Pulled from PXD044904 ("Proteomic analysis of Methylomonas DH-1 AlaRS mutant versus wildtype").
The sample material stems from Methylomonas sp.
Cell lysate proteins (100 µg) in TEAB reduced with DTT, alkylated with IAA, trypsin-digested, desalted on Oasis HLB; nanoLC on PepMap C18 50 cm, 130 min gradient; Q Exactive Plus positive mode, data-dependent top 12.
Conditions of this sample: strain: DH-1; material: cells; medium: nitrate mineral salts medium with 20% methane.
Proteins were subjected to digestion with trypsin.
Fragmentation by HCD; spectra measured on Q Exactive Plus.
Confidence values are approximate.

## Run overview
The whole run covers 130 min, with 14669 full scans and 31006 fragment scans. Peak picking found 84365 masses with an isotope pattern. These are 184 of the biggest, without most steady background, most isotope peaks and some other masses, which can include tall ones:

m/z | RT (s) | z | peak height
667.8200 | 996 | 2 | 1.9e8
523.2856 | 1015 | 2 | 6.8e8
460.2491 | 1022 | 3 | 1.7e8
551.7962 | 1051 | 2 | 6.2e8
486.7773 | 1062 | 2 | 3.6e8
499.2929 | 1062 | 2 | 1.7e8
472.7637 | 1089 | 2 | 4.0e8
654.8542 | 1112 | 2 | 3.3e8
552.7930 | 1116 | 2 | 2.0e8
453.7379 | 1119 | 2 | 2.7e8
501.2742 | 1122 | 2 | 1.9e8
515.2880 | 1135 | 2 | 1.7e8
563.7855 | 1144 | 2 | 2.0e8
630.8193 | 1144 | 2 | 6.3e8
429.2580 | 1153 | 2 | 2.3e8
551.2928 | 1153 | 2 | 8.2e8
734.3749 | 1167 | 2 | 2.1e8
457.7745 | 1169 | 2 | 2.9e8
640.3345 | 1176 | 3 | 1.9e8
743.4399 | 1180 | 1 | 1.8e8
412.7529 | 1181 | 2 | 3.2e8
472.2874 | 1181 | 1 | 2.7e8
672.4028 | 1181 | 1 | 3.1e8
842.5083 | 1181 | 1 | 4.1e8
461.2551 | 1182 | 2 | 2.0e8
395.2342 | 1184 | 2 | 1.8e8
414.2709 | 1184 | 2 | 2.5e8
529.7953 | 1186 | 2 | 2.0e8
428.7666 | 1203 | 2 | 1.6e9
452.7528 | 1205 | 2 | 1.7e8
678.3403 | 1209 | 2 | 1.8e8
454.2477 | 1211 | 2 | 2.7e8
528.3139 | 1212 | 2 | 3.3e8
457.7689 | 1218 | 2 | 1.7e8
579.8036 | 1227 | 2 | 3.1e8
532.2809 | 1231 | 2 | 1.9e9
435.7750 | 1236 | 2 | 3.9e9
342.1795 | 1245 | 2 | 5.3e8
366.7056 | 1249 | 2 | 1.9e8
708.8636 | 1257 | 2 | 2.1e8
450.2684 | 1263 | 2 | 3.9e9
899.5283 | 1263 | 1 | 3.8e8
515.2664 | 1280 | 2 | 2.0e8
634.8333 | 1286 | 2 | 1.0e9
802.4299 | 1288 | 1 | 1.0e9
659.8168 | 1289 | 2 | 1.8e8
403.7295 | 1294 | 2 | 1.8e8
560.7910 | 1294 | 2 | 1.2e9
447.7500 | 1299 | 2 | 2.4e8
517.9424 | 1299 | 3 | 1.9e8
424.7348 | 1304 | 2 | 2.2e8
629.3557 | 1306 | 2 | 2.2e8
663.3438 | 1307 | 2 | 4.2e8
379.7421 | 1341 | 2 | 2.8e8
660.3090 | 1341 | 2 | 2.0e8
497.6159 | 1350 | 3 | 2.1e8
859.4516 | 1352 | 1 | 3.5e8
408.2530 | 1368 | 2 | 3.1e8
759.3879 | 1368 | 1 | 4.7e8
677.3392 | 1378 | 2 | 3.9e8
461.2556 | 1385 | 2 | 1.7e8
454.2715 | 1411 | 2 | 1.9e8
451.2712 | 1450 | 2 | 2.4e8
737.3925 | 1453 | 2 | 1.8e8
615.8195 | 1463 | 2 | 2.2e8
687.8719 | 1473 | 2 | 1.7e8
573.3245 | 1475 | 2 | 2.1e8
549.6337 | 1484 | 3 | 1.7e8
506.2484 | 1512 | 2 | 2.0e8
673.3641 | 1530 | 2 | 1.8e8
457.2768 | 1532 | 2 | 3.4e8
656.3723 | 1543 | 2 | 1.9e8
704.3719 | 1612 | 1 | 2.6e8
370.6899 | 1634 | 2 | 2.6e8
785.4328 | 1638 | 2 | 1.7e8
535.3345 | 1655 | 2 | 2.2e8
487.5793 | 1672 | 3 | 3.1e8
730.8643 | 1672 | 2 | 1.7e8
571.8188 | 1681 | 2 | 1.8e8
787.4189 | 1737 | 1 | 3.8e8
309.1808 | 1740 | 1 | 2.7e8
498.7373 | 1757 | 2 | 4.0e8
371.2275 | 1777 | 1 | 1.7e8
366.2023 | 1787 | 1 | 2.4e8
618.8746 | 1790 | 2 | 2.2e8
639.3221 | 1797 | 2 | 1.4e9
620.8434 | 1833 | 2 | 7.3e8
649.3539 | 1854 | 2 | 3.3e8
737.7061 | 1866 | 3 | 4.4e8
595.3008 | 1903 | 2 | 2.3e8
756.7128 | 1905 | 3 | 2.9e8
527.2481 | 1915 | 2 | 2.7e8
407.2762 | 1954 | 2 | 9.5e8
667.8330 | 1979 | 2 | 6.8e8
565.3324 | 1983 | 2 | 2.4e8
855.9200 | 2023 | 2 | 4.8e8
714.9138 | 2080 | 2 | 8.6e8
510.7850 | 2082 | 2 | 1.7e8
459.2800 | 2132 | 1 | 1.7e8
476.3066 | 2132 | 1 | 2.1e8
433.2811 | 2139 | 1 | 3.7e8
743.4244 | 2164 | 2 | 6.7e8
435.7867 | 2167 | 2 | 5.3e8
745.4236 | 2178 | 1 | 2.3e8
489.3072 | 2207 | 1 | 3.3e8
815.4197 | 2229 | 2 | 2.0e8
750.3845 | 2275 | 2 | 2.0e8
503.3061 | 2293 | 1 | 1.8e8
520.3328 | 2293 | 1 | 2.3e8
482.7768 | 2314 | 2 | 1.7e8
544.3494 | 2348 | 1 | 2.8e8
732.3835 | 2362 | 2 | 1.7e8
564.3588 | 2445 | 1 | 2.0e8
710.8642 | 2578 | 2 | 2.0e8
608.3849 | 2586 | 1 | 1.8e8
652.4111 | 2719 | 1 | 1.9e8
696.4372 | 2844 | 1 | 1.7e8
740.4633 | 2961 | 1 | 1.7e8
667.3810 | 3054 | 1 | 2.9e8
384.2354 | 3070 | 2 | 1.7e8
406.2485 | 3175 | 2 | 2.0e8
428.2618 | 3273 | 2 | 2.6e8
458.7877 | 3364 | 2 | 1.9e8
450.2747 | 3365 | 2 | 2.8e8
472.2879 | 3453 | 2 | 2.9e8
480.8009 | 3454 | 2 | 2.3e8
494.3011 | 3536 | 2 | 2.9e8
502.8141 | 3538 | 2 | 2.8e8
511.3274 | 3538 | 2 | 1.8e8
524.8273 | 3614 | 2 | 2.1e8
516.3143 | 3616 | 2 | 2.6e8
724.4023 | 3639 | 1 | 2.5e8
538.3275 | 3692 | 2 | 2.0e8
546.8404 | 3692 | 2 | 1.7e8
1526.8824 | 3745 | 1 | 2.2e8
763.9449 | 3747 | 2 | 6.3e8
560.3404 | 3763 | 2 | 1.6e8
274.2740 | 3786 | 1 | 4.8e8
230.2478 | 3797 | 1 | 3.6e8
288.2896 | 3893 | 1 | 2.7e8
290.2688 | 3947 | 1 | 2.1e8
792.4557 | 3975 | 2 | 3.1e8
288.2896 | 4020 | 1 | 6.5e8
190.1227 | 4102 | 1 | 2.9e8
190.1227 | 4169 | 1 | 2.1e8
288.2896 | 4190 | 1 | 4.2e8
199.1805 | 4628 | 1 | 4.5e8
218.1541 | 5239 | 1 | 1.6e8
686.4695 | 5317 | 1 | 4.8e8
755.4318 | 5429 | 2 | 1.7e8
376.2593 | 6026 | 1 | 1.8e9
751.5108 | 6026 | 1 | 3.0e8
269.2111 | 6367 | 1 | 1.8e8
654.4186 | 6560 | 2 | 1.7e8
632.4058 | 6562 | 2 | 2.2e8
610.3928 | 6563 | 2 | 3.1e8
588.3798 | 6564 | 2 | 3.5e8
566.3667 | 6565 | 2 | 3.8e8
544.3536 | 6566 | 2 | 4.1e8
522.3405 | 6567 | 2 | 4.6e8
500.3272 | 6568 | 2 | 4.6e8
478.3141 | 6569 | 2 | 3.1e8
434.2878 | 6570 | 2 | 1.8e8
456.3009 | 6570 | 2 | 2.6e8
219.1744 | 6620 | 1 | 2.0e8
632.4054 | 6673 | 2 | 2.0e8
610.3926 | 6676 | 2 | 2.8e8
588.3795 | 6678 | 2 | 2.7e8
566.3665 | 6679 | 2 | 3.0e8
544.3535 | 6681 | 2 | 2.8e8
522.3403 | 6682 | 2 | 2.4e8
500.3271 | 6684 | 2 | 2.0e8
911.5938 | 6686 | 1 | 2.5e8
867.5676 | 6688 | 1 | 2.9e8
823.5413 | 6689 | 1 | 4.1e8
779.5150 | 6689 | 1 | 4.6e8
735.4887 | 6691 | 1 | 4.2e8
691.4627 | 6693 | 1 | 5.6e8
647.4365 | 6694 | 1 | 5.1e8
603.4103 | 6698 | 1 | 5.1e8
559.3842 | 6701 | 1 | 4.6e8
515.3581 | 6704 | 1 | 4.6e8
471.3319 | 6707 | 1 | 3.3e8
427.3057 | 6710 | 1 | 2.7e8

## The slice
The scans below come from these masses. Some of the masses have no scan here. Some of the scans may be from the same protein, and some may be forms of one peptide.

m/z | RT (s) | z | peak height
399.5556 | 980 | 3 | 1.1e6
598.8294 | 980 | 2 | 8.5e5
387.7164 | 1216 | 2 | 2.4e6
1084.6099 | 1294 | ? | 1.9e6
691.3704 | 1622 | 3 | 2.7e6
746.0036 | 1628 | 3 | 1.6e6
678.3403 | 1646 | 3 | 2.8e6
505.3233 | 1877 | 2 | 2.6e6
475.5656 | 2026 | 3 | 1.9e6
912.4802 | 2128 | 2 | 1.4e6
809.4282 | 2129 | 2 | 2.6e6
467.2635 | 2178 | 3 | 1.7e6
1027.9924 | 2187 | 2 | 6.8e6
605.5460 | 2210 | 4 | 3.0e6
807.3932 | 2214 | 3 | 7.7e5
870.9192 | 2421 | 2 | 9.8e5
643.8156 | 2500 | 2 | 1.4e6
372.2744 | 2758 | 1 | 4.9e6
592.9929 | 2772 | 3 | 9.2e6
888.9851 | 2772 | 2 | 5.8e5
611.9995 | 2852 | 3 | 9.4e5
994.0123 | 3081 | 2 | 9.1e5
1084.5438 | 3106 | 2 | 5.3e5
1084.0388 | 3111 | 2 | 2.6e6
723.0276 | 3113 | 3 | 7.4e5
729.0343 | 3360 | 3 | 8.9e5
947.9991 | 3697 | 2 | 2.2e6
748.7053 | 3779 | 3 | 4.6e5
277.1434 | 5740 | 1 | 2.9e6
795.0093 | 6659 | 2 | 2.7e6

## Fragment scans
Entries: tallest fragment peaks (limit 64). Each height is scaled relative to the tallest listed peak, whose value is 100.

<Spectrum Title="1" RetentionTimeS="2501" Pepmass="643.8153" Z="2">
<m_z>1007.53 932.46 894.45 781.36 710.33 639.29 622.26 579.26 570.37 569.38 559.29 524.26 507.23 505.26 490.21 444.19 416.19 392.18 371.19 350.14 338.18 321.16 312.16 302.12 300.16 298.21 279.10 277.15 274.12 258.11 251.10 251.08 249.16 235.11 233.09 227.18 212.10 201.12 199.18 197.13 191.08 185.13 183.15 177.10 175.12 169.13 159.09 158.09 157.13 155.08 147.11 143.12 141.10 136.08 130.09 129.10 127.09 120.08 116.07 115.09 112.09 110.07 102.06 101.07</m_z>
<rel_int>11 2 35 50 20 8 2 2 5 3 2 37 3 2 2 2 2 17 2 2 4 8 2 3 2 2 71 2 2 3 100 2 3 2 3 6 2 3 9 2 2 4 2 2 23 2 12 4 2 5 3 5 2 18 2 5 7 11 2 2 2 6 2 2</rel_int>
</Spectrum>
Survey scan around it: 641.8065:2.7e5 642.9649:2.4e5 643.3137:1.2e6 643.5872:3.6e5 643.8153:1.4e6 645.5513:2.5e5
What each peak is:
- y1+ +R, 175.12
- y2+ +Y, 338.18
- y3+ +W, 524.26
- y4+ +D, 639.29
- y5+ +A, 710.33
- y6+ +A, 781.36
- y7+ +L, 894.45
- y8+ +L, 1007.53
- b2+ +DY, 279.10
- b3+ +L, 392.18
- b4+ +L, 505.26
- y1-NH3+, 158.09
- y2-NH3+, 321.16
- y3-NH3+, 507.23
- y4-NH3+, 622.26
- a2+, 251.10
- LA-CO internal, 157.13
- LA internal, 185.13
- LL-CO internal, 199.18
- LL internal, 227.18
- YL-CO internal, 249.16
- AAD internal, 258.11
- DW-CO internal, 274.12
- YL internal, 277.15
- LLA internal, 298.21
- DW internal, 302.12
- LAAD internal, 371.19
- AADW internal, 444.19
- imm(R-NH3), 112.09
- imm(Y), 136.08
- imm(W), 159.09
Best hit: DYLLAADWYR selected as M+1 - 99%

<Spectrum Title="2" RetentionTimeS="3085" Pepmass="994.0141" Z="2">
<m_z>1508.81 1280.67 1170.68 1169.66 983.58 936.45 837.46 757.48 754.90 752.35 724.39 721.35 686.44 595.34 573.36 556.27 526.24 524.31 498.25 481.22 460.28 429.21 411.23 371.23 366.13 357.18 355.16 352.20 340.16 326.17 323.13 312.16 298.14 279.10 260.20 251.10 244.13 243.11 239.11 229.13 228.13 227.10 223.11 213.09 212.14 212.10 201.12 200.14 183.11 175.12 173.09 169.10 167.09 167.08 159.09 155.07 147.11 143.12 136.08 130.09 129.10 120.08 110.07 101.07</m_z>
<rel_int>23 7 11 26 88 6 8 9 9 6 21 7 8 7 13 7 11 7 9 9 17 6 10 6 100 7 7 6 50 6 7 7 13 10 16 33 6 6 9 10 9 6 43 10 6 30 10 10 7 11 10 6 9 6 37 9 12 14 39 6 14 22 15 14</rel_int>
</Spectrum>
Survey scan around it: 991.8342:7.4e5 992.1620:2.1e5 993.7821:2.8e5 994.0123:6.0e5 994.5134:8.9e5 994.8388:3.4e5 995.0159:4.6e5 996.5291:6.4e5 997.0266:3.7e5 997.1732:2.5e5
What each peak is:
- y1+ +K, 147.11
- y2+ +I, 260.20
- y4+ +AE, 460.28
- y5+ +L, 573.36
- y6+ +L, 686.44
- y7+ +A, 757.48
- y9+ +PE, 983.58
- y10+ +W, 1169.66
- y13+ +PNQ, 1508.81
- y13++, 754.90
- b2+ +SY, 251.10
- b3+ +D, 366.13
- y1-H2O+, 129.10
- y1-NH3+, 130.09
- y3-H2O+, 371.23
- a2+, 223.11
- PN internal, 212.10
- PE internal, 227.10
- NQ internal, 243.11
- YD internal, 279.10
- PEA internal, 298.14
- DLP internal, 326.17
- PNQ internal, 340.16
- PEAL internal, 411.23
- PEALL internal, 524.31
- PNQW internal, 526.24
- PEALLA internal, 595.34
- imm(Q), 101.07
- imm(Y), 136.08
- imm(W), 159.09
Best hit: SYDLPNQWPEALLAEIK - 99%

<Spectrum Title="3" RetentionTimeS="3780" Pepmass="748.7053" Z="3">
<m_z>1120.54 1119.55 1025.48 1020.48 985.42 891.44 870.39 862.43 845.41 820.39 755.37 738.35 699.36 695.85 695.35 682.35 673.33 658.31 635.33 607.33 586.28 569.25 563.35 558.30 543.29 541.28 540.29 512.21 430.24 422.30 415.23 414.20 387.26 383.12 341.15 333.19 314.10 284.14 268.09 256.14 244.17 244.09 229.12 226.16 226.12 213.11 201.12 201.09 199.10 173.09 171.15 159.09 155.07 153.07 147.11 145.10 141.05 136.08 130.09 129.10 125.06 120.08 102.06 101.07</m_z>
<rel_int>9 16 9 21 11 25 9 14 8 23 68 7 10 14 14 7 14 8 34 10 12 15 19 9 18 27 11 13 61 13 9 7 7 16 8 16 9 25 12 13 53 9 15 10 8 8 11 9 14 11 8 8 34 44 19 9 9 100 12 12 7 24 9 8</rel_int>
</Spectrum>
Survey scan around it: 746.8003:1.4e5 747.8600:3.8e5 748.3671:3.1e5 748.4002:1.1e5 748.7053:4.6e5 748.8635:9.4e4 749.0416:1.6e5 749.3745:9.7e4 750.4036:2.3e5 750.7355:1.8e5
What each peak is:
- y1+ +K, 147.11
- y2+ +W, 333.19
- y3+ +P, 430.24
- y4+ +Q, 558.30
- y5+ +D, 673.33
- y6+ +F, 820.39
- y7+ +A, 891.44
- y8+ +E, 1020.48
- y9+ +V, 1119.55
- b2+ +AT, 173.09
- b6+, 586.28
- b7+ +I, 699.36
- b8+ +Y, 862.43
- b9+ +Y, 1025.48
- y1-H2O+, 129.10
- y1-NH3+, 130.09
- y4-H2O+, 540.29
- y4-NH3+, 541.28
- b3-H2O+, 226.12
- b6-NH3+, 569.25
- b7-NH3+, 682.35
- b8-NH3+, 845.41
- a2+, 145.10
- AE internal, 201.09
- VE-CO internal, 201.12
- VE internal, 229.12
- EN internal, 244.09
- PW-CO internal, 256.14
- PW internal, 284.14
- DQP internal, 341.15
- AENV internal, 414.20
- imm(Q), 101.07
- imm(E), 102.06
- imm(F), 120.08
- imm(Y), 136.08
- imm(W), 159.09
Best hit: ATAENVIYYVVEAFDQPWK selected as M+1 - 99%

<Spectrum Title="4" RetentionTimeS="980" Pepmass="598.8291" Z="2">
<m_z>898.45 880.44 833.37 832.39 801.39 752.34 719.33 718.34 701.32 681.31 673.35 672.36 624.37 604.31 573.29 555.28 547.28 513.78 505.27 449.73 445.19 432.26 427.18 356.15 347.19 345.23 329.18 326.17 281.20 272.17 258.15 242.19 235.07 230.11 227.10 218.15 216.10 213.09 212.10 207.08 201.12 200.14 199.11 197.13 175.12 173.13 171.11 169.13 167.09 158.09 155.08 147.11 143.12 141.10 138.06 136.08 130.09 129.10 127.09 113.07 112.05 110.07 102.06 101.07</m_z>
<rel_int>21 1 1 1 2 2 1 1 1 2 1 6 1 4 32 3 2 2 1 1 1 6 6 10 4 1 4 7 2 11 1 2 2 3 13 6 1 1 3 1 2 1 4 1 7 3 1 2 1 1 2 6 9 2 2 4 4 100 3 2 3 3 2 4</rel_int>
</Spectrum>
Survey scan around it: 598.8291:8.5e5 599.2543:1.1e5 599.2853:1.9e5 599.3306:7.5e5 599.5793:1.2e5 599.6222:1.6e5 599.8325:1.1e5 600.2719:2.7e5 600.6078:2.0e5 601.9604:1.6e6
What each peak is:
- y1+ +K, 147.11
- y2+ +A, 218.15
- y3+ +E, 347.19
- y5+ +PE, 573.29
- y6+ +V, 672.36
- y7+ +E, 801.39
- y8+ +P, 898.45
- y8++, 449.73
- y9++ +K, 513.78
- b2+ +GL, 171.11
- b6+, 624.37
- y1-H2O+, 129.10
- y1-NH3+, 130.09
- y2-H2O+, 200.14
- y2-NH3+, 201.12
- y3-H2O+, 329.18
- y5-H2O+, 555.28
- y8-H2O+, 880.44
- y9-NH3++, 505.27
- b3-H2O+, 281.20
- a2+, 143.12
- PEV internal, 326.17
- PEE internal, 356.15
- PEEA internal, 427.18
- PEVPEE internal, 681.31
- imm(E), 102.06
Best hit: GLKPEVPEEAK - 99%

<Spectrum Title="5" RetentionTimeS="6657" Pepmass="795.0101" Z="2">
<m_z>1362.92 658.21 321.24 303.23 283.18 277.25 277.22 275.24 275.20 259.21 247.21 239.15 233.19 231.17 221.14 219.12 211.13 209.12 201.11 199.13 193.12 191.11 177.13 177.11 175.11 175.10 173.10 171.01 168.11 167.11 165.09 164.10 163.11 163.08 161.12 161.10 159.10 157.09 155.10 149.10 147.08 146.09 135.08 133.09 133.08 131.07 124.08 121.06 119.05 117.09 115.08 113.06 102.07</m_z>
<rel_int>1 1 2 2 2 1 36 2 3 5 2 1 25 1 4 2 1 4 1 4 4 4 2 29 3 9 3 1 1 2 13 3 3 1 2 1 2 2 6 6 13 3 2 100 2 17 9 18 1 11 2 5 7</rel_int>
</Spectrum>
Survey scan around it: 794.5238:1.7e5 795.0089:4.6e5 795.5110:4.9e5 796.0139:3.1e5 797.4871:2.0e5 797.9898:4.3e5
What each peak is: none
Best hit: unidentified

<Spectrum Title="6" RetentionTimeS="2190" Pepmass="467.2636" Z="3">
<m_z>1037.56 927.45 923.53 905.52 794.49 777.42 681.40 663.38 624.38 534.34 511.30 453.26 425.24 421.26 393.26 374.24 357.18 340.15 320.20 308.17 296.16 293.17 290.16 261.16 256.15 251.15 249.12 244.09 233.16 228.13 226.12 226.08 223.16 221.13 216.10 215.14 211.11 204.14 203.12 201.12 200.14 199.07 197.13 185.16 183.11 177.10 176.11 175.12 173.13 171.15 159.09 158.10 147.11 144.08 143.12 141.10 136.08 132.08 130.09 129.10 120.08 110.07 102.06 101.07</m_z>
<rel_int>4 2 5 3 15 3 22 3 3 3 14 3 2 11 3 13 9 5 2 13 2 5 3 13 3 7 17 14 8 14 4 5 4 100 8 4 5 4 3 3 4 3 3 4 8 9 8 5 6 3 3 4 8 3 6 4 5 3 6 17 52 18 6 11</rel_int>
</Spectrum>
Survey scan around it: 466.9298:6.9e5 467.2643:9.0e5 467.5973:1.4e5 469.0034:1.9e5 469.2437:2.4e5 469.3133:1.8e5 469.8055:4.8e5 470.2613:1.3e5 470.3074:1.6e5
What each peak is:
- y1+ +K, 147.11
- y2+ +G, 204.14
- y3+ +G, 261.16
- y4+ +L, 374.24
- y5+ +H, 511.30
- y5++, 256.15
- y6+ +L, 624.38
- y7+ +G, 681.40
- y8+ +L, 794.49
- y9+ +E, 923.53
- b2+ +TF, 249.12
- y1-H2O+, 129.10
- y1-NH3+, 130.09
- y9-H2O+, 905.52
- y9-H2O++, 453.26
- a2+, 221.13
- LN-CO internal, 200.14
- NE-CO internal, 216.10
- LH-CO internal, 223.16
- NE-H2O internal, 226.08
- LN internal, 228.13
- NE internal, 244.09
- LH internal, 251.15
- GLH internal, 308.17
- LNE internal, 357.18
- LGLH internal, 421.26
- imm(E), 102.06
- imm(H), 110.07
- imm(F), 120.08
Best hit: TFLNELGLHLGGK selected as M+1 - 99%

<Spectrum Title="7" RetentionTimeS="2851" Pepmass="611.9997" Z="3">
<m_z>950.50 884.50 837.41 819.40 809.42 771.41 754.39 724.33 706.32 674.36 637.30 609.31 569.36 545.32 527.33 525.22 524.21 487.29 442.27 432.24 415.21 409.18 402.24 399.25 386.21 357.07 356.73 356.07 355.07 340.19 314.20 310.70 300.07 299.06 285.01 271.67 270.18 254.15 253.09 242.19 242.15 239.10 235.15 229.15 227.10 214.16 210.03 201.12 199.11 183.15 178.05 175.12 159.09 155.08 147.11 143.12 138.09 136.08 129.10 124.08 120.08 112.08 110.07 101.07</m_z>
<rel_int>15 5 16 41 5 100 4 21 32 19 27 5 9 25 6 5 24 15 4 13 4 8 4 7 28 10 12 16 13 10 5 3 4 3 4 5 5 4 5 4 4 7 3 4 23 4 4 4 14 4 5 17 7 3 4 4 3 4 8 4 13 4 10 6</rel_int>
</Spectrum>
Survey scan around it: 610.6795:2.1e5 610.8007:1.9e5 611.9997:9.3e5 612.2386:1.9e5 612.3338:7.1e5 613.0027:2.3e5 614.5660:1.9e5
What each peak is:
- y1+ +R, 175.12
- y3+ +WA, 432.24
- y4+ +I, 545.32
- y5+ +E, 674.36
- y6+ +P, 771.41
- y6++, 386.21
- y7+ +I, 884.50
- b3+ +(cam)-VDH, 409.18
- b4+ +D, 524.21
- b5+ +I, 637.30
- b6+ +S, 724.33
- b7+ +L, 837.41
- b8+ +L, 950.50
- y3-NH3+, 415.21
- y6-NH3+, 754.39
- b6-H2O+, 706.32
- b7-H2O+, 819.40
- a1+, 129.10
- PE-CO internal, 199.11
- IS internal, 201.12
- PE internal, 227.10
- DH internal, 253.09
- IPE internal, 340.19
- imm(H), 110.07
- imm(W), 159.09
Best hit: (cam)-VDHDISLLIPEIWAR - 65%; VDH(cam)DISLLIPEIWAR - 10%

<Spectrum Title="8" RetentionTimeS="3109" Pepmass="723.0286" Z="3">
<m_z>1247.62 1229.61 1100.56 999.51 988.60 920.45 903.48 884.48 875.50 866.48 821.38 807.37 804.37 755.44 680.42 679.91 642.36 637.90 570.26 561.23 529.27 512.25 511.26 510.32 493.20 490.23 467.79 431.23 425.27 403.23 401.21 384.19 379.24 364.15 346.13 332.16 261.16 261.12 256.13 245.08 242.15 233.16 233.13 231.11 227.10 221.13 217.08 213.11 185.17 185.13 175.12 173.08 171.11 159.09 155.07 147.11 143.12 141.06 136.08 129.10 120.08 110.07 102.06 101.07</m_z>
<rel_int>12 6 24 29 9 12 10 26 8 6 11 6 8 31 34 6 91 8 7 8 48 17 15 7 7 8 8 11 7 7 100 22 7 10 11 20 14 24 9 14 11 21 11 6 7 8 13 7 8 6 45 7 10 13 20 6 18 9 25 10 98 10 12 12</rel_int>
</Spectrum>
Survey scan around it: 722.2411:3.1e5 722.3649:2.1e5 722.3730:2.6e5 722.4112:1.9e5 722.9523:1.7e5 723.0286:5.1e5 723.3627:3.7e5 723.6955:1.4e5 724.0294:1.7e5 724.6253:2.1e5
What each peak is:
- y1+ +R, 175.12
- y3+ +PE, 401.21
- y4+ +Q, 529.27
- y5+ +L, 642.36
- y6+ +I, 755.44
- y7+ +E, 884.48
- y8+ +D, 999.51
- y9+ +T, 1100.56
- y10+ +F, 1247.62
- b2+ +IF, 261.16
- b4+ +DN, 490.23
- b7+ +PYA, 821.38
- b8+ +V, 920.45
- y3-NH3+, 384.19
- y4-H2O+, 511.26
- y4-NH3+, 512.25
- y4-H2O++, 256.13
- y7-H2O+, 866.48
- y10-H2O+, 1229.61
- b5-NH3+, 570.26
- a2+, 233.16
- AV-CO internal, 143.12
- AV internal, 171.11
- TD internal, 217.08
- PE internal, 227.10
- PY-CO internal, 233.13
- LQ internal, 242.15
- DE internal, 245.08
- PY internal, 261.12
- PYA internal, 332.16
- FTD internal, 364.15
- PYAV internal, 431.23
- FTDE internal, 493.20
- imm(Q), 101.07
- imm(E), 102.06
- imm(F), 120.08
- imm(Y), 136.08
Best hit: IFDNPYAVFTDEILQPER - 99%

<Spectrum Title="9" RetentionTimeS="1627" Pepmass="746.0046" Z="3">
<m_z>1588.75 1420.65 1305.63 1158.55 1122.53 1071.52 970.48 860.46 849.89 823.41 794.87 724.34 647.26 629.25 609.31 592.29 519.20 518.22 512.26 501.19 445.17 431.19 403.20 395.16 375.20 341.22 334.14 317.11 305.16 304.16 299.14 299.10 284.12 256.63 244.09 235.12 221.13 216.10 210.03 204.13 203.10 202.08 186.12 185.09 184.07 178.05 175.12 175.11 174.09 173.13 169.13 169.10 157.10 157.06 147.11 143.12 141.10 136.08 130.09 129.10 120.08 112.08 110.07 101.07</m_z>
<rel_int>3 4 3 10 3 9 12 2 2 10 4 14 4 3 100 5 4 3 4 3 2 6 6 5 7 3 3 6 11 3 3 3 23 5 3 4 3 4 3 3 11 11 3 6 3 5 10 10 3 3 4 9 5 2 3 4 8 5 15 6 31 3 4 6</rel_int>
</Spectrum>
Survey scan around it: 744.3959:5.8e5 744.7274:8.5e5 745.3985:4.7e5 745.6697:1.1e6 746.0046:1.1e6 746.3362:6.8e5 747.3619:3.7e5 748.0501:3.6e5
What each peak is:
- y1+ +R, 175.12
- y2+ +E, 304.16
- y3+ +A, 375.20
- y4+ +H, 512.26
- y4++, 256.63
- y5+ +P, 609.31
- y5++, 305.16
- y6+ +D, 724.34
- y7+ +V, 823.41
- y8+ +F, 970.48
- y9+ +T, 1071.52
- y10+ +S, 1158.55
- y11+ +F, 1305.63
- y12+ +D, 1420.65
- y14+ +PA, 1588.75
- y14++, 794.87
- b2+ +TT, 203.10
- b5+ +NSD, 519.20
- b6+ +Q, 647.26
- y5-NH3+, 592.29
- y7-H2O++, 403.20
- y15-H2O++, 849.89
- b2-H2O+, 185.09
- b3-H2O+, 299.14
- b5-H2O+, 501.19
- b6-H2O+, 629.25
- a2+, 175.11
- PA-CO internal, 141.10
- PA internal, 169.10
- NS-CO internal, 174.09
- NS-H2O internal, 184.07
- NS internal, 202.08
- TN internal, 216.10
- PH internal, 235.12
- DQ internal, 244.09
- PAD internal, 284.12
- NSD-H2O internal, 299.10
- NSD internal, 317.11
- ADF internal, 334.14
- PADF internal, 431.19
- NSDQ internal, 445.17
- PADFS internal, 518.22
- imm(Q), 101.07
- imm(H), 110.07
- imm(F), 120.08
Best hit: TTNSDQPADFSTFVDPHAER selected as M+1 - 99%

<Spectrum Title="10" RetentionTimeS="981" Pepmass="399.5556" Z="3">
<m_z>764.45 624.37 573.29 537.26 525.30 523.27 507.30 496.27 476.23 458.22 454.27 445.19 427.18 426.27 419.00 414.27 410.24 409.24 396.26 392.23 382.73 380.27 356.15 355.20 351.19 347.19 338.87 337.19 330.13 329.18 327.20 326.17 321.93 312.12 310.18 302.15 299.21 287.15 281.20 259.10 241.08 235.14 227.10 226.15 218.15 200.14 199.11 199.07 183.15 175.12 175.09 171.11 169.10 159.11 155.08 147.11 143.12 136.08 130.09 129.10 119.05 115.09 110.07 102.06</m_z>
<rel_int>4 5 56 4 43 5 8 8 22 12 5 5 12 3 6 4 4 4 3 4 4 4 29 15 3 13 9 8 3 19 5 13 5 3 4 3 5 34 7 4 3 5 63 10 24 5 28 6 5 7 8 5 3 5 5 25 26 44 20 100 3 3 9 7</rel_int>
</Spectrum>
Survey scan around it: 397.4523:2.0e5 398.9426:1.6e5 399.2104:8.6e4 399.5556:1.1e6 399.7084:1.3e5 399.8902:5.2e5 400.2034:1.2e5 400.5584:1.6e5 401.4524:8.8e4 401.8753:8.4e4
Same neutral mass as scan 4, at another charge and at about the same time. Recurring here: that scan's b2+, b6+, y1+, y2+, y3+ and y5+.
What each peak is:
- y1+ +K, 147.11
- y2+ +A, 218.15
- y3+ +E, 347.19
- y4+ +E, 476.23
- y5+ +P, 573.29
- y5++, 287.15
- b2+ +GL, 171.11
- b3+ +K, 299.21
- b4+ +P, 396.26
- b5+ +E, 525.30
- b6+ +V, 624.37
- y1-H2O+, 129.10
- y1-NH3+, 130.09
- y2-H2O+, 200.14
- y3-H2O+, 329.18
- y4-H2O+, 458.22
- b3-H2O+, 281.20
- b5-H2O+, 507.30
- a2+, 143.12
- EEA-H2O internal, 312.12
- PEV internal, 326.17
- EEA internal, 330.13
- KPE-H2O internal, 337.19
- KPE internal, 355.20
- PEE internal, 356.15
- PEEA internal, 427.18
- KPEV internal, 454.27
- imm(E), 102.06
Best hit: GLKPEVPEEAK - 99%

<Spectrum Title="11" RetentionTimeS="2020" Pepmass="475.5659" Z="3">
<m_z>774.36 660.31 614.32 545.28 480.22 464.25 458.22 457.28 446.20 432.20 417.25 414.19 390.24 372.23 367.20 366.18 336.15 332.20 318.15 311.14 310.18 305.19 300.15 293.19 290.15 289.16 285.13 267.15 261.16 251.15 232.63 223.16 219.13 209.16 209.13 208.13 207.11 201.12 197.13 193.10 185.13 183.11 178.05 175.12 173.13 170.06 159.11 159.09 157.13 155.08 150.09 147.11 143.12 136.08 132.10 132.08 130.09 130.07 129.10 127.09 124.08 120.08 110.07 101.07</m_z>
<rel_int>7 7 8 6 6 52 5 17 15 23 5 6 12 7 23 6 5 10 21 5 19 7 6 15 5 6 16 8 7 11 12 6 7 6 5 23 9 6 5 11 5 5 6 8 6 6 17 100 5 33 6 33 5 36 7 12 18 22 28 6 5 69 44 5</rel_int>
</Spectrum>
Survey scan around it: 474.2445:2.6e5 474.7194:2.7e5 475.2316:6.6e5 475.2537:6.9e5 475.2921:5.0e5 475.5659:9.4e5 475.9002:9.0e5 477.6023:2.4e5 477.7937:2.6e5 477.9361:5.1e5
What each peak is:
- y1+ +K, 147.11
- y2+ +Y, 310.18
- y3+ +G, 367.20
- y4+ +P, 464.25
- y4++, 232.63
- b3+ +FFH, 432.20
- b4+ +L, 545.28
- b5+ +D, 660.31
- b6+ +N, 774.36
- y1-H2O+, 129.10
- y1-NH3+, 130.09
- b3-H2O+, 414.19
- a2+, 267.15
- PG-CO internal, 127.09
- PG internal, 155.08
- HL-CO internal, 223.16
- HL internal, 251.15
- FH internal, 285.13
- PGY internal, 318.15
- HLD internal, 366.18
- HLDN internal, 480.22
- imm(H), 110.07
- imm(F), 120.08
- imm(Y), 136.08
- imm(W), 159.09
Best hit: FFHLDNWPGYK selected as M+1 - 99%

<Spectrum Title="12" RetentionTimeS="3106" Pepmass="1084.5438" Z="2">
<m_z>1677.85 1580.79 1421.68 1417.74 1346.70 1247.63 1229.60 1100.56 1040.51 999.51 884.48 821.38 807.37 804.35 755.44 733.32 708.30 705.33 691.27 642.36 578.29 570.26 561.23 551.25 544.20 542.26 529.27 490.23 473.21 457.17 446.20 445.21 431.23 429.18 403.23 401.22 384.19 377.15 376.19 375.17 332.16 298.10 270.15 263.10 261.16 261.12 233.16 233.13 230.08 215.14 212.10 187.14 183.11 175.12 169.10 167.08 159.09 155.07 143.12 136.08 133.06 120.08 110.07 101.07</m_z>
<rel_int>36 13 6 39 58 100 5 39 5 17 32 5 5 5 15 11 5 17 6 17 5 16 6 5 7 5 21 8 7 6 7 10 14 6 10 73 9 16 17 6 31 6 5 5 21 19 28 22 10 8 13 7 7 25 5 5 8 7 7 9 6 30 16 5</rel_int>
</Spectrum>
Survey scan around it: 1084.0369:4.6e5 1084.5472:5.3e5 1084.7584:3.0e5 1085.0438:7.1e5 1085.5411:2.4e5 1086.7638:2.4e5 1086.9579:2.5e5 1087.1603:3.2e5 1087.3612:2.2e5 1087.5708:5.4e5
What each peak is:
- y1+ +R, 175.12
- y3+ +PE, 401.22
- y4+ +Q, 529.27
- y5+ +L, 642.36
- y6+ +I, 755.44
- y7+ +E, 884.48
- y8+ +D, 999.51
- y9+ +T, 1100.56
- y10+ +F, 1247.63
- y11+ +V, 1346.70
- y12+ +A, 1417.74
- y13+ +Y, 1580.79
- y14+ +P, 1677.85
- b2+ +IF, 261.16
- b3+ +D, 376.19
- b4+ +N, 490.23
- b7+ +PYA, 821.38
- y3-NH3+, 384.19
- y9-NH3++, 542.26
- b4-NH3+, 473.21
- b5-NH3+, 570.26
- b6-NH3+, 733.32
- b7-NH3+, 804.35
- a2+, 233.16
- NP internal, 212.10
- DN internal, 230.08
- PY-CO internal, 233.13
- PY internal, 261.12
- FD internal, 263.10
- PYA internal, 332.16
- NPY internal, 375.17
- FDN internal, 377.15
- PYAV internal, 431.23
- NPYA internal, 446.20
- PYAVF internal, 578.29
- imm(Q), 101.07
- imm(F), 120.08
- imm(Y), 136.08
Best hit: IFDNPYAVFTDEILQPER selected as M+1 - 99%

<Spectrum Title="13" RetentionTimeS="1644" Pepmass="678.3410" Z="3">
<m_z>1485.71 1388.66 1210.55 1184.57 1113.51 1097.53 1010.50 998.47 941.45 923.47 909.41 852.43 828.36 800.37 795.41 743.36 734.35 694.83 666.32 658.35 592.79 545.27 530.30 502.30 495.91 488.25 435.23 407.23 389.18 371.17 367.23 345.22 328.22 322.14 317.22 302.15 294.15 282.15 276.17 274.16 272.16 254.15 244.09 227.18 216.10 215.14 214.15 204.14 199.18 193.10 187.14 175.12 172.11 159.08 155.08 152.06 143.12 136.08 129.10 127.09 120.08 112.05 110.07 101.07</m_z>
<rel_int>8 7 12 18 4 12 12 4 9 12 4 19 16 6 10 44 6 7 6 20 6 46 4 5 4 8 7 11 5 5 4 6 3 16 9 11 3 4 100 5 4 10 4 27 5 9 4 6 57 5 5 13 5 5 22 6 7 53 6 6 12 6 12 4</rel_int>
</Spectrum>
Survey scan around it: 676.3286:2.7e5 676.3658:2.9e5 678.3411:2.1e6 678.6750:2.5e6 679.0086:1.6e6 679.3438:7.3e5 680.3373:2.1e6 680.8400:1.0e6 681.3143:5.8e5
What each peak is:
- y1+ +R, 175.12
- y2+ +T, 276.17
- y4+ +PD, 488.25
- y5+ +G, 545.27
- y6+ +I, 658.35
- y7+ +H, 795.41
- y8+ +G, 852.43
- y9+ +A, 923.47
- y10+ +S, 1010.50
- y11+ +S, 1097.53
- y12+ +S, 1184.57
- y12++, 592.79
- y13++ +F, 666.32
- y14+ +G, 1388.66
- y14++, 694.83
- y15+ +P, 1485.71
- y15++, 743.36
- b2+ +IL, 227.18
- b3+ +T, 328.22
- y15-H2O++, 734.35
- b4-H2O+, 367.23
- b5-H2O+, 530.30
- a2+, 199.18
- PG-CO internal, 127.09
- PG internal, 155.08
- TG internal, 159.08
- LT-CO internal, 187.14
- LT internal, 215.14
- SAG internal, 216.10
- LTG-H2O internal, 254.15
- LTG internal, 272.16
- PGF internal, 302.15
- TGY internal, 322.14
- LTGY internal, 435.23
- imm(H), 110.07
- imm(F), 120.08
- imm(Y), 136.08
Best hit: ILTGYPGFSSSAGHIGPDTR - 99%

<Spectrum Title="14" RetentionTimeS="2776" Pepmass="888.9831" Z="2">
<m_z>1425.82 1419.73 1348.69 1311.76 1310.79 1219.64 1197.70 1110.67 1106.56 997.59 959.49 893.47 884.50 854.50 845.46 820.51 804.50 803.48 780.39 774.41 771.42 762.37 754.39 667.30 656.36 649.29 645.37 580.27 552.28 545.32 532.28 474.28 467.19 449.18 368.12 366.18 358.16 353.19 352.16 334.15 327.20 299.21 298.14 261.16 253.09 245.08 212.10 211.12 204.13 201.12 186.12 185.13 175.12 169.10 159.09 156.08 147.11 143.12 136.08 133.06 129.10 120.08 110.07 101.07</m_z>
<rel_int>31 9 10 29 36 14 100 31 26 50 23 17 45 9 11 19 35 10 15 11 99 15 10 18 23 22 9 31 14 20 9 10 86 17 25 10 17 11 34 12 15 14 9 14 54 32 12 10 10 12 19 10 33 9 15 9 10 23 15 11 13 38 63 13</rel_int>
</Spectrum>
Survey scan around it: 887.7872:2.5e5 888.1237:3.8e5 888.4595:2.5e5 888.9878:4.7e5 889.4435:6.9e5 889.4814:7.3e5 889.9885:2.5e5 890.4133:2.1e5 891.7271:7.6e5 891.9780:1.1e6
What each peak is:
- y1+ +R, 175.12
- y4+ +IWA, 545.32
- y6+ +PE, 771.42
- y7+ +I, 884.50
- y8+ +L, 997.59
- y9+ +L, 1110.67
- y10+ +S, 1197.70
- y11+ +I, 1310.79
- y12+ +D, 1425.82
- b3+ +VDH, 352.16
- b4+ +D, 467.19
- b5+ +I, 580.27
- b6+ +S, 667.30
- b7+ +L, 780.39
- b8+ +L, 893.47
- y6-NH3+, 754.39
- b3-H2O+, 334.15
- b4-H2O+, 449.18
- b6-H2O+, 649.29
- b7-H2O+, 762.37
- a5+, 552.28
- IS internal, 201.12
- DH internal, 253.09
- HDI internal, 366.18
- DHD internal, 368.12
- imm(H), 110.07
- imm(W), 159.09
Best hit: VDHDISLLIPEIWAR - 99%

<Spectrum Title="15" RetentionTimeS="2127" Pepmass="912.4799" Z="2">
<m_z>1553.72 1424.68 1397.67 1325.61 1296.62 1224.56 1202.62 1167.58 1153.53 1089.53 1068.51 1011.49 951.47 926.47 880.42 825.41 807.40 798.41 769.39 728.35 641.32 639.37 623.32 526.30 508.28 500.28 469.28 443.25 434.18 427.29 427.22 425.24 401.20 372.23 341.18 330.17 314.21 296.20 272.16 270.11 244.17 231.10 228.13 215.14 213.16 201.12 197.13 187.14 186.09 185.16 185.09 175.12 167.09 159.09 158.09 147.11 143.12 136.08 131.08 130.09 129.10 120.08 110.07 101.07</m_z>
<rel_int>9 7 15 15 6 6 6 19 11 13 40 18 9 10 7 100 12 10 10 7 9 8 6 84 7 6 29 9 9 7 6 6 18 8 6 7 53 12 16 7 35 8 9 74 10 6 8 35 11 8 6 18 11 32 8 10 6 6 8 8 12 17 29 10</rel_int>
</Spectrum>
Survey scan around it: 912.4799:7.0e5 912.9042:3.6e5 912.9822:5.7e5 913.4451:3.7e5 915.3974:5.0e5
What each peak is:
- y1+ +K, 147.11
- y3+ +PQ, 372.23
- y4+ +P, 469.28
- y5+ +G, 526.30
- y6+ +D, 641.32
- y7+ +S, 728.35
- y8+ +P, 825.41
- y9+ +W, 1011.49
- y10+ +G, 1068.51
- y11+ +V, 1167.58
- y12+ +E, 1296.62
- y13+ +T, 1397.67
- b2+ +TI, 215.14
- b3+ +V, 314.21
- b4+ +I, 427.29
- y1-H2O+, 129.10
- y1-NH3+, 130.09
- y6-H2O+, 623.32
- y8-H2O+, 807.40
- b2-H2O+, 197.13
- b3-H2O+, 296.20
- b6-H2O+, 639.37
- a2+, 187.14
- PS internal, 185.09
- IV-CO internal, 185.16
- IV internal, 213.16
- TE internal, 231.10
- DGP internal, 270.11
- TEV internal, 330.17
- VITE internal, 443.25
- imm(Q), 101.07
- imm(W), 159.09
Best hit: TIVITEVGWPSDGPPQK - 99%

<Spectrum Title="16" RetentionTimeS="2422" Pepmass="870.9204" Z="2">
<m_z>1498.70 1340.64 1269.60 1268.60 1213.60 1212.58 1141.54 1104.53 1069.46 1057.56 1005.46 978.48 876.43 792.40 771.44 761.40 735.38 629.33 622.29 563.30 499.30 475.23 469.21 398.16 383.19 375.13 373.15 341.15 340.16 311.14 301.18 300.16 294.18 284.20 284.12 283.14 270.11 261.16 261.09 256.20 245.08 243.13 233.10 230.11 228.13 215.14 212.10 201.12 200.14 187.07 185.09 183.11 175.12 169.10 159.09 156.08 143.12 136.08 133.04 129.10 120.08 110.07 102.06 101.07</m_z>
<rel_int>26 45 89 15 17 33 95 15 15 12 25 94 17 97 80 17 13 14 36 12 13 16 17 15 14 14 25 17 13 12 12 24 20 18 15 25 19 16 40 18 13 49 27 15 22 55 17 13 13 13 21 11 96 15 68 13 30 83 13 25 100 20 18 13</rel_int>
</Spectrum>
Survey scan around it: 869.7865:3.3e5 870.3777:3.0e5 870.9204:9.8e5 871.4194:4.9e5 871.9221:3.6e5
What each peak is:
- y1+ +R, 175.12
- y4+ +NAD, 475.23
- y5+ +F, 622.29
- y6+ +L, 735.38
- y7+ +G, 792.40
- y8+ +W, 978.48
- y9+ +Y, 1141.54
- y10+ +A, 1212.58
- y11+ +G, 1269.60
- y12+ +A, 1340.64
- y14+ +GT, 1498.70
- b2+ +LE, 243.13
- b3+ +G, 300.16
- b4-H2O+, 383.19
- a2+, 215.14
- EG internal, 187.07
- GTA-H2O internal, 212.10
- GTA internal, 230.11
- imm(E), 102.06
- imm(F), 120.08
- imm(Y), 136.08
- imm(W), 159.09
Best hit: LEGTAGAYWGLFNADR - 99%

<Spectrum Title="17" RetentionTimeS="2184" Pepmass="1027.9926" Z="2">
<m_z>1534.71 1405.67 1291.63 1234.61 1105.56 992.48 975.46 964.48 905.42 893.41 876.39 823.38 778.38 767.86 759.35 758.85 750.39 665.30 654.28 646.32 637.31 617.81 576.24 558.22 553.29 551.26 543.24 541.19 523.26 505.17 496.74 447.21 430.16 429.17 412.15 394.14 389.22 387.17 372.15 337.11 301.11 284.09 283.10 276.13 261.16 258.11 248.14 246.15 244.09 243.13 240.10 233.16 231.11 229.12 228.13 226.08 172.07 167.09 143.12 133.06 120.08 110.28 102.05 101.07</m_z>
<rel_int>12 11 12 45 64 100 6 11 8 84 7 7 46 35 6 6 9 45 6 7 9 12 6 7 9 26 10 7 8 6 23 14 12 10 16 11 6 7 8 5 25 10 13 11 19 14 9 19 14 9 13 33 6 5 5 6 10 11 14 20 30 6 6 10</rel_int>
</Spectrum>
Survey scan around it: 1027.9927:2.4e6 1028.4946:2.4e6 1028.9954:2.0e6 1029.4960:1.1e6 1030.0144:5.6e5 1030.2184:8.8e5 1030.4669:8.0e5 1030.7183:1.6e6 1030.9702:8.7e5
What each peak is: none
Best hit: not identified

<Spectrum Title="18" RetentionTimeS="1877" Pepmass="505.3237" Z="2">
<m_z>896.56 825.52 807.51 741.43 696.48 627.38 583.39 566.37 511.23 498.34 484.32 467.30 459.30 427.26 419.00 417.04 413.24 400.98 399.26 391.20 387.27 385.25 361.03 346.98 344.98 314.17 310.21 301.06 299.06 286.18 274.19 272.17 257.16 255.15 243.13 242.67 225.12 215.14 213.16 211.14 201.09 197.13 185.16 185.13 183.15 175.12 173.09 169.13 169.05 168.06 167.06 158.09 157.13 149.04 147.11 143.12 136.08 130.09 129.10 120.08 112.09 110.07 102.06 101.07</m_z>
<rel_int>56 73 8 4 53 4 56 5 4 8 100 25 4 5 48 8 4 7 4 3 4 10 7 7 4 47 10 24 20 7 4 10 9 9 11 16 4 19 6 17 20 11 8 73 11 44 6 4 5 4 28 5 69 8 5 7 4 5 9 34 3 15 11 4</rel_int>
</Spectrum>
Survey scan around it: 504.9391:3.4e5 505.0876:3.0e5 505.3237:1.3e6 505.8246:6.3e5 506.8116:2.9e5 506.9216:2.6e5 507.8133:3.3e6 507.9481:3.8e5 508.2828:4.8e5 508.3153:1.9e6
What each peak is:
- y1+ +R, 175.12
- y2+ +V, 274.19
- y3+ +L, 387.27
- y4+ +P, 484.32
- y4++, 242.67
- y5+ +V, 583.39
- y6+ +I, 696.48
- y7+ +E, 825.52
- y8+ +A, 896.56
- b2+ +IA, 185.13
- b3+ +E, 314.17
- b4+ +I, 427.26
- y1-NH3+, 158.09
- y2-NH3+, 257.16
- y4-NH3+, 467.30
- y5-NH3+, 566.37
- y7-H2O+, 807.51
- a2+, 157.13
- a3+, 286.18
- a4+, 399.26
- VP-CO internal, 169.13
- AE-CO internal, 173.09
- PL-CO internal, 183.15
- IV-CO internal, 185.16
- VP internal, 197.13
- AE internal, 201.09
- PL internal, 211.14
- IV internal, 213.16
- EI-CO internal, 215.14
- EI-H2O internal, 225.12
- EI internal, 243.13
- IVP internal, 310.21
- AEIV internal, 413.24
- imm(E), 102.06
- imm(R-NH3), 112.09
Best hit: IAEIVPLVR - 99%

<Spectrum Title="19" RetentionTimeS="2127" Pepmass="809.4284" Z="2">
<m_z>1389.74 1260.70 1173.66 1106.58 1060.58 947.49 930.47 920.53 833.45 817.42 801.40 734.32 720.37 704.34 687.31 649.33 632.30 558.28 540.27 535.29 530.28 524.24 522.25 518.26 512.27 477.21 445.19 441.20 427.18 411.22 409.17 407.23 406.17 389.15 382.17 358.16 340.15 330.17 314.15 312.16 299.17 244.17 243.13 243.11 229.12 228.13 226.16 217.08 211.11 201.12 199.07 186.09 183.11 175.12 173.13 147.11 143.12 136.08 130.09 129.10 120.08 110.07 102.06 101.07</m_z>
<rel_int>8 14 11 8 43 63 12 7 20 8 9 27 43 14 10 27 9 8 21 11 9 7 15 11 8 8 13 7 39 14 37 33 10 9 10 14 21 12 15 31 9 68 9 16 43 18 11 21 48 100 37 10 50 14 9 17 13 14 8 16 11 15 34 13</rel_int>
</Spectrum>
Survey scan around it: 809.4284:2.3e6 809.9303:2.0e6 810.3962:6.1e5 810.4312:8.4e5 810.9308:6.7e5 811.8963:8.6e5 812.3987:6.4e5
What each peak is:
- y1+ +K, 147.11
- y2+ +P, 244.17
- y3+ +Y, 407.23
- y4+ +Q, 535.29
- y5+ +N, 649.33
- y6+ +A, 720.37
- y7+ +L, 833.45
- y8+ +N, 947.49
- y9+ +I, 1060.58
- y10+ +L, 1173.66
- y11+ +S, 1260.70
- y12+ +E, 1389.74
- b2+ +EV, 229.12
- b3+ +E, 358.16
- b4+ +S, 445.19
- b5+ +L, 558.28
- y1-H2O+, 129.10
- y1-NH3+, 130.09
- y2-H2O+, 226.16
- y4-NH3+, 518.26
- y5-NH3+, 632.30
- y8-NH3+, 930.47
- b2-H2O+, 211.11
- b3-H2O+, 340.15
- b4-H2O+, 427.18
- b5-H2O+, 540.27
- a1+, 102.06
- a2+, 201.12
- a3+, 330.17
- a5+, 530.28
- AN internal, 186.09
- ES-H2O internal, 199.07
- ES internal, 217.08
- IN internal, 228.13
- NQ internal, 243.11
- NLA internal, 299.17
- ANQ internal, 314.15
- NQY internal, 406.17
- ANQY internal, 477.21
- imm(Q), 101.07
- imm(Y), 136.08
Best hit: EVESLINLANQYPK - 99%

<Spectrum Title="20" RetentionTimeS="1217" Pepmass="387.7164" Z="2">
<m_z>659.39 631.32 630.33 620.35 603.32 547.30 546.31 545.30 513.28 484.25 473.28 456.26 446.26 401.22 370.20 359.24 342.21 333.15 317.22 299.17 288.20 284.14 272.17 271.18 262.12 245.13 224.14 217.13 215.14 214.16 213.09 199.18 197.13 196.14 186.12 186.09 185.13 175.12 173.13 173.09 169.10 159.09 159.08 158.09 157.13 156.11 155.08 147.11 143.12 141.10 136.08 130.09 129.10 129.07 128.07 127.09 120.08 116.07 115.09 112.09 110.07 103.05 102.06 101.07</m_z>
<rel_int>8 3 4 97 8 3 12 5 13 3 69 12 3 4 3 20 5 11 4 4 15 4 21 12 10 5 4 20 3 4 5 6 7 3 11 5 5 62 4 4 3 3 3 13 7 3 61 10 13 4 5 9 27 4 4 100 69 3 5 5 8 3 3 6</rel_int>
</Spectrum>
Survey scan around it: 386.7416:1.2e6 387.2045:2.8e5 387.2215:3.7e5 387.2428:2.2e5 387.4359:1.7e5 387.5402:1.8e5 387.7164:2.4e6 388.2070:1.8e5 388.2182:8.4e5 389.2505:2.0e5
What each peak is:
- y1+ +R, 175.12
- y2+ +L, 288.20
- y3+ +A, 359.24
- y4+ +N, 473.28
- y5+ +F, 620.35
- b2+ +GP, 155.08
- y1-NH3+, 158.09
- y2-NH3+, 271.18
- y3-NH3+, 342.21
- y4-NH3+, 456.26
- y5-NH3+, 603.32
- b3-H2O+, 284.14
- a2+, 127.09
- AL-CO internal, 157.13
- AL internal, 185.13
- NA internal, 186.09
- PF-CO internal, 217.13
- PF internal, 245.13
- FN internal, 262.12
- NAL internal, 299.17
- FNA internal, 333.15
- imm(R-NH3), 112.09
- imm(F), 120.08
Best hit: GPFNALR - 99%

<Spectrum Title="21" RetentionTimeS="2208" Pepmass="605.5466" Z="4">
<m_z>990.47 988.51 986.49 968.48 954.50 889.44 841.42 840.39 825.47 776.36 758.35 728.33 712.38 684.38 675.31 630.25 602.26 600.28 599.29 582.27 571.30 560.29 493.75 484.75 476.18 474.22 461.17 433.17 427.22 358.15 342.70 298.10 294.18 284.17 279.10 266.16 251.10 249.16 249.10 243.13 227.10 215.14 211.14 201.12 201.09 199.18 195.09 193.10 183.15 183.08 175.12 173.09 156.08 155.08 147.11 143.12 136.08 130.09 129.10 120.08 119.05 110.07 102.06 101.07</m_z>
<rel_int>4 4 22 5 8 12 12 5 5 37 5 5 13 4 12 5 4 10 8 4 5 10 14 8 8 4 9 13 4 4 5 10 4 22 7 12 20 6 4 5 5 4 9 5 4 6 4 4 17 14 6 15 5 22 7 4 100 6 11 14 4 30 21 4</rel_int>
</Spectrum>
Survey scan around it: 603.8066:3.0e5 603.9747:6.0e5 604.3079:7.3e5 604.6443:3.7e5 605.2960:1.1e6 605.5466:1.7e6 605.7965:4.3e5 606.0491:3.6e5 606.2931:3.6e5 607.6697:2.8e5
What each peak is:
- y1+ +K, 147.11
- y2+ +H, 284.17
- y5+ +DFE, 675.31
- y6+ +T, 776.36
- y7+ +L, 889.44
- y8+ +P, 986.49
- y8++, 493.75
- b2+ +EA, 201.09
- y1-H2O+, 129.10
- y1-NH3+, 130.09
- y2-H2O+, 266.16
- y6-H2O+, 758.35
- y8-H2O+, 968.48
- y8-H2O++, 484.75
- b2-H2O+, 183.08
- b3-H2O+, 298.10
- b4-H2O+, 461.17
- a1+, 102.06
- a2+, 173.09
- PL-CO internal, 183.15
- HG internal, 195.09
- PL internal, 211.14
- LT internal, 215.14
- EP internal, 227.10
- LE internal, 243.13
- DY-CO internal, 251.10
- DY internal, 279.10
- HGY internal, 358.15
- PLTD internal, 427.22
- imm(Q), 101.07
- imm(H), 110.07
- imm(F), 120.08
- imm(Y), 136.08
Best hit: EADYLLQHGYLEPLTDFEHK selected as M+1 - 90%

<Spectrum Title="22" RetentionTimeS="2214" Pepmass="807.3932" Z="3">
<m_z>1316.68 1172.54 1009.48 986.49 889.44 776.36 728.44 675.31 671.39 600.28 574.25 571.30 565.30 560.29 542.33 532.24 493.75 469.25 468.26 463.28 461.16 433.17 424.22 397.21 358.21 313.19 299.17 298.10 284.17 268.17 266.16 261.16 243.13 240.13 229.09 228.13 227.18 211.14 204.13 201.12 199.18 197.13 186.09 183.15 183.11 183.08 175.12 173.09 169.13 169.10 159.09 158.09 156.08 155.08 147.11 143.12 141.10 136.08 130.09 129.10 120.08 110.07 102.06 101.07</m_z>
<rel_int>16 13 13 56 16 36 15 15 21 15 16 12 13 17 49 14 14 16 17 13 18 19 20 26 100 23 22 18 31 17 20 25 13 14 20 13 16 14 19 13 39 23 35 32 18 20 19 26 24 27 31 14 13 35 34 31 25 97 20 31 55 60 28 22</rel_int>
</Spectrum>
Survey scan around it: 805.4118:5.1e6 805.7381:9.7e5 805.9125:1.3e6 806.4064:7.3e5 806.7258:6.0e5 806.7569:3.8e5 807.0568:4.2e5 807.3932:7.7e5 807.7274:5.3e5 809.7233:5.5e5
What each peak is:
- y1+ +K, 147.11
- y2+ +H, 284.17
- y4+ +FE, 560.29
- y5+ +D, 675.31
- y6+ +T, 776.36
- y7+ +L, 889.44
- y8+ +P, 986.49
- y8++, 493.75
- y1-H2O+, 129.10
- y1-NH3+, 130.09
- y2-H2O+, 266.16
- b2-H2O+, 183.08
- b3-H2O+, 298.10
- b4-H2O+, 461.16
- b5-H2O+, 574.25
- b9-H2O+, 1009.48
- b10-H2O+, 1172.54
- a1+, 102.06
- a2+, 173.09
- imm(Q), 101.07
- imm(H), 110.07
- imm(F), 120.08
- imm(Y), 136.08
Best hit: EADYLLQHGYLEPLTDFEHK selected as M+2 - 90%

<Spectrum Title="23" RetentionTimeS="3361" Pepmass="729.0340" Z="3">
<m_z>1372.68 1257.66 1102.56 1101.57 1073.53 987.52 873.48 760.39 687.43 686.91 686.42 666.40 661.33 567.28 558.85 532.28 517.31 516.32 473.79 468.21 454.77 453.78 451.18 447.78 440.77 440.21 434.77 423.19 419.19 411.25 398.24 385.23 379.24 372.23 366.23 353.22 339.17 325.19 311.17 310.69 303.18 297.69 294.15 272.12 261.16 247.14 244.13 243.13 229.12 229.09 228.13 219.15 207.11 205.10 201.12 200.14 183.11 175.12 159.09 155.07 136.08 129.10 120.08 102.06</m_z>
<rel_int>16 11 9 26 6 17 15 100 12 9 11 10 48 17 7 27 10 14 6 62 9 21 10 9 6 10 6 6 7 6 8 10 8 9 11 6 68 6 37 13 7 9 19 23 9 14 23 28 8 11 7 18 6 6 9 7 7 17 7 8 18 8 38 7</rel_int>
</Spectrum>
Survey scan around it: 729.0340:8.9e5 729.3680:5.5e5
What each peak is:
- y1+ +R, 175.12
- y2+ +Q, 303.18
- y4+ +TQ, 532.28
- y5+ +E, 661.33
- y6+ +V, 760.39
- y7+ +I, 873.48
- y8+ +N, 987.52
- y9+ +N, 1101.57
- y11+ +GV, 1257.66
- y12+ +D, 1372.68
- b3+ +(pyro)-QNL, 339.17
- b4+ +E, 468.21
- b5+ +V, 567.28
- b4-NH3+, 451.18
- a3+, 311.17
- a4+, 440.21
- NL-CO internal, 200.14
- EV-CO internal, 201.12
- VF-CO internal, 219.15
- NL internal, 228.13
- NN internal, 229.09
- EV internal, 229.12
- LE internal, 243.13
- VF internal, 247.14
- VDG internal, 272.12
- FVDG internal, 419.19
- imm(E), 102.06
- imm(F), 120.08
Best hit: (pyro)-QNLEVFVDGVNNIVETQQR - 99%

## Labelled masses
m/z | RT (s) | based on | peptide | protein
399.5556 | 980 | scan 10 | GLKPEVPEEAK | rnr
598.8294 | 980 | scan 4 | GLKPEVPEEAK | rnr
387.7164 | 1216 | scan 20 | GPFNALR | PPi-type phosphoenolpyruvate carboxykinase lobe 2 domain-containing protein (A0AA91DF66)
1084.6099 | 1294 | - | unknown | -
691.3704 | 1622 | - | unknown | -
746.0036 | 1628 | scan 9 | TTNSDQPADFSTFVDPHAER selected as M+1 | rnr
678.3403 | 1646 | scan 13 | ILTGYPGFSSSAGHIGPDTR | PPi-type phosphoenolpyruvate carboxykinase lobe 2 domain-containing protein (A0AA91DF66)
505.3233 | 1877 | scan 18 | IAEIVPLVR | rnr
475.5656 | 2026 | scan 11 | FFHLDNWPGYK selected as M+1 | Beta-monoglucosyldiacylglycerol synthase (A0A177MWM5)
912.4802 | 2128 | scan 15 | TIVITEVGWPSDGPPQK | Beta-monoglucosyldiacylglycerol synthase (A0A177MWM5)
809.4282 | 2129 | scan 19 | EVESLINLANQYPK | Beta-monoglucosyldiacylglycerol synthase (A0A177MWM5)
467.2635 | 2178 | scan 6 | TFLNELGLHLGGK selected as M+1 | rnr
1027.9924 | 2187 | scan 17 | unknown | -
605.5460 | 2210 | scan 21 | EADYLLQHGYLEPLTDFEHK selected as M+1 | PPi-type phosphoenolpyruvate carboxykinase lobe 2 domain-containing protein (A0AA91DF66)
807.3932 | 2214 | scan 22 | EADYLLQHGYLEPLTDFEHK selected as M+2 | PPi-type phosphoenolpyruvate carboxykinase lobe 2 domain-containing protein (A0AA91DF66)
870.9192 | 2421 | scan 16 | LEGTAGAYWGLFNADR | Beta-monoglucosyldiacylglycerol synthase (A0A177MWM5)
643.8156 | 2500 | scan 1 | DYLLAADWYR selected as M+1 | PPi-type phosphoenolpyruvate carboxykinase lobe 2 domain-containing protein (A0AA91DF66)
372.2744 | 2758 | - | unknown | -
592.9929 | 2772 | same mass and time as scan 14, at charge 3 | VDHDISLLIPEIWAR | PPi-type phosphoenolpyruvate carboxykinase lobe 2 domain-containing protein (A0AA91DF66)
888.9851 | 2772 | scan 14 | VDHDISLLIPEIWAR | PPi-type phosphoenolpyruvate carboxykinase lobe 2 domain-containing protein (A0AA91DF66)
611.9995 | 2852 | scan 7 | (cam)-VDHDISLLIPEIWAR (uncertain) | PPi-type phosphoenolpyruvate carboxykinase lobe 2 domain-containing protein (A0AA91DF66), if the peptide is right
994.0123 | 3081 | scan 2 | SYDLPNQWPEALLAEIK | rnr
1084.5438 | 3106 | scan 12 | IFDNPYAVFTDEILQPER selected as M+1 | PPi-type phosphoenolpyruvate carboxykinase lobe 2 domain-containing protein (A0AA91DF66)
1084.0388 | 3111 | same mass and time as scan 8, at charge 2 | IFDNPYAVFTDEILQPER | PPi-type phosphoenolpyruvate carboxykinase lobe 2 domain-containing protein (A0AA91DF66)
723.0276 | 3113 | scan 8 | IFDNPYAVFTDEILQPER | PPi-type phosphoenolpyruvate carboxykinase lobe 2 domain-containing protein (A0AA91DF66)
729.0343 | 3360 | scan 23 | (pyro)-QNLEVFVDGVNNIVETQQR | PPi-type phosphoenolpyruvate carboxykinase lobe 2 domain-containing protein (A0AA91DF66)
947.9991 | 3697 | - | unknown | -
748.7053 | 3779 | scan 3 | ATAENVIYYVVEAFDQPWK selected as M+1 | Beta-monoglucosyldiacylglycerol synthase (A0A177MWM5)
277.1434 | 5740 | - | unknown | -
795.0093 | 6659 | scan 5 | unknown | -

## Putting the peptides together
- Scans 1, 8, 12, 13, 14, 20, 21, 22 and 23: 7 peptides of PPi-type phosphoenolpyruvate carboxykinase lobe 2 domain-containing protein (A1356_06190, A0AA91DF66, Methylomonas koyamae). These scans cover residues 883-889, 902-936, 943-962, 987-1023 and 1070-1079 of its 1158 residues. Scan 7 may belong here too.
- Scans 2, 4, 6, 9, 10 and 18: 5 peptides of Ribonuclease R (rnr, A0A177N9S0, Methylomonas koyamae). These scans cover residues 2-21, 242-269, 456-464 and 511-523 of its 772 residues.
- Scans 3, 11, 15, 16 and 19: 5 peptides of Beta-monoglucosyldiacylglycerol synthase (A1356_00210, A0A177MWM5, Methylomonas koyamae). These scans cover residues 128-141, 280-296, 316-334, 337-352 and 540-550 of its 925 residues.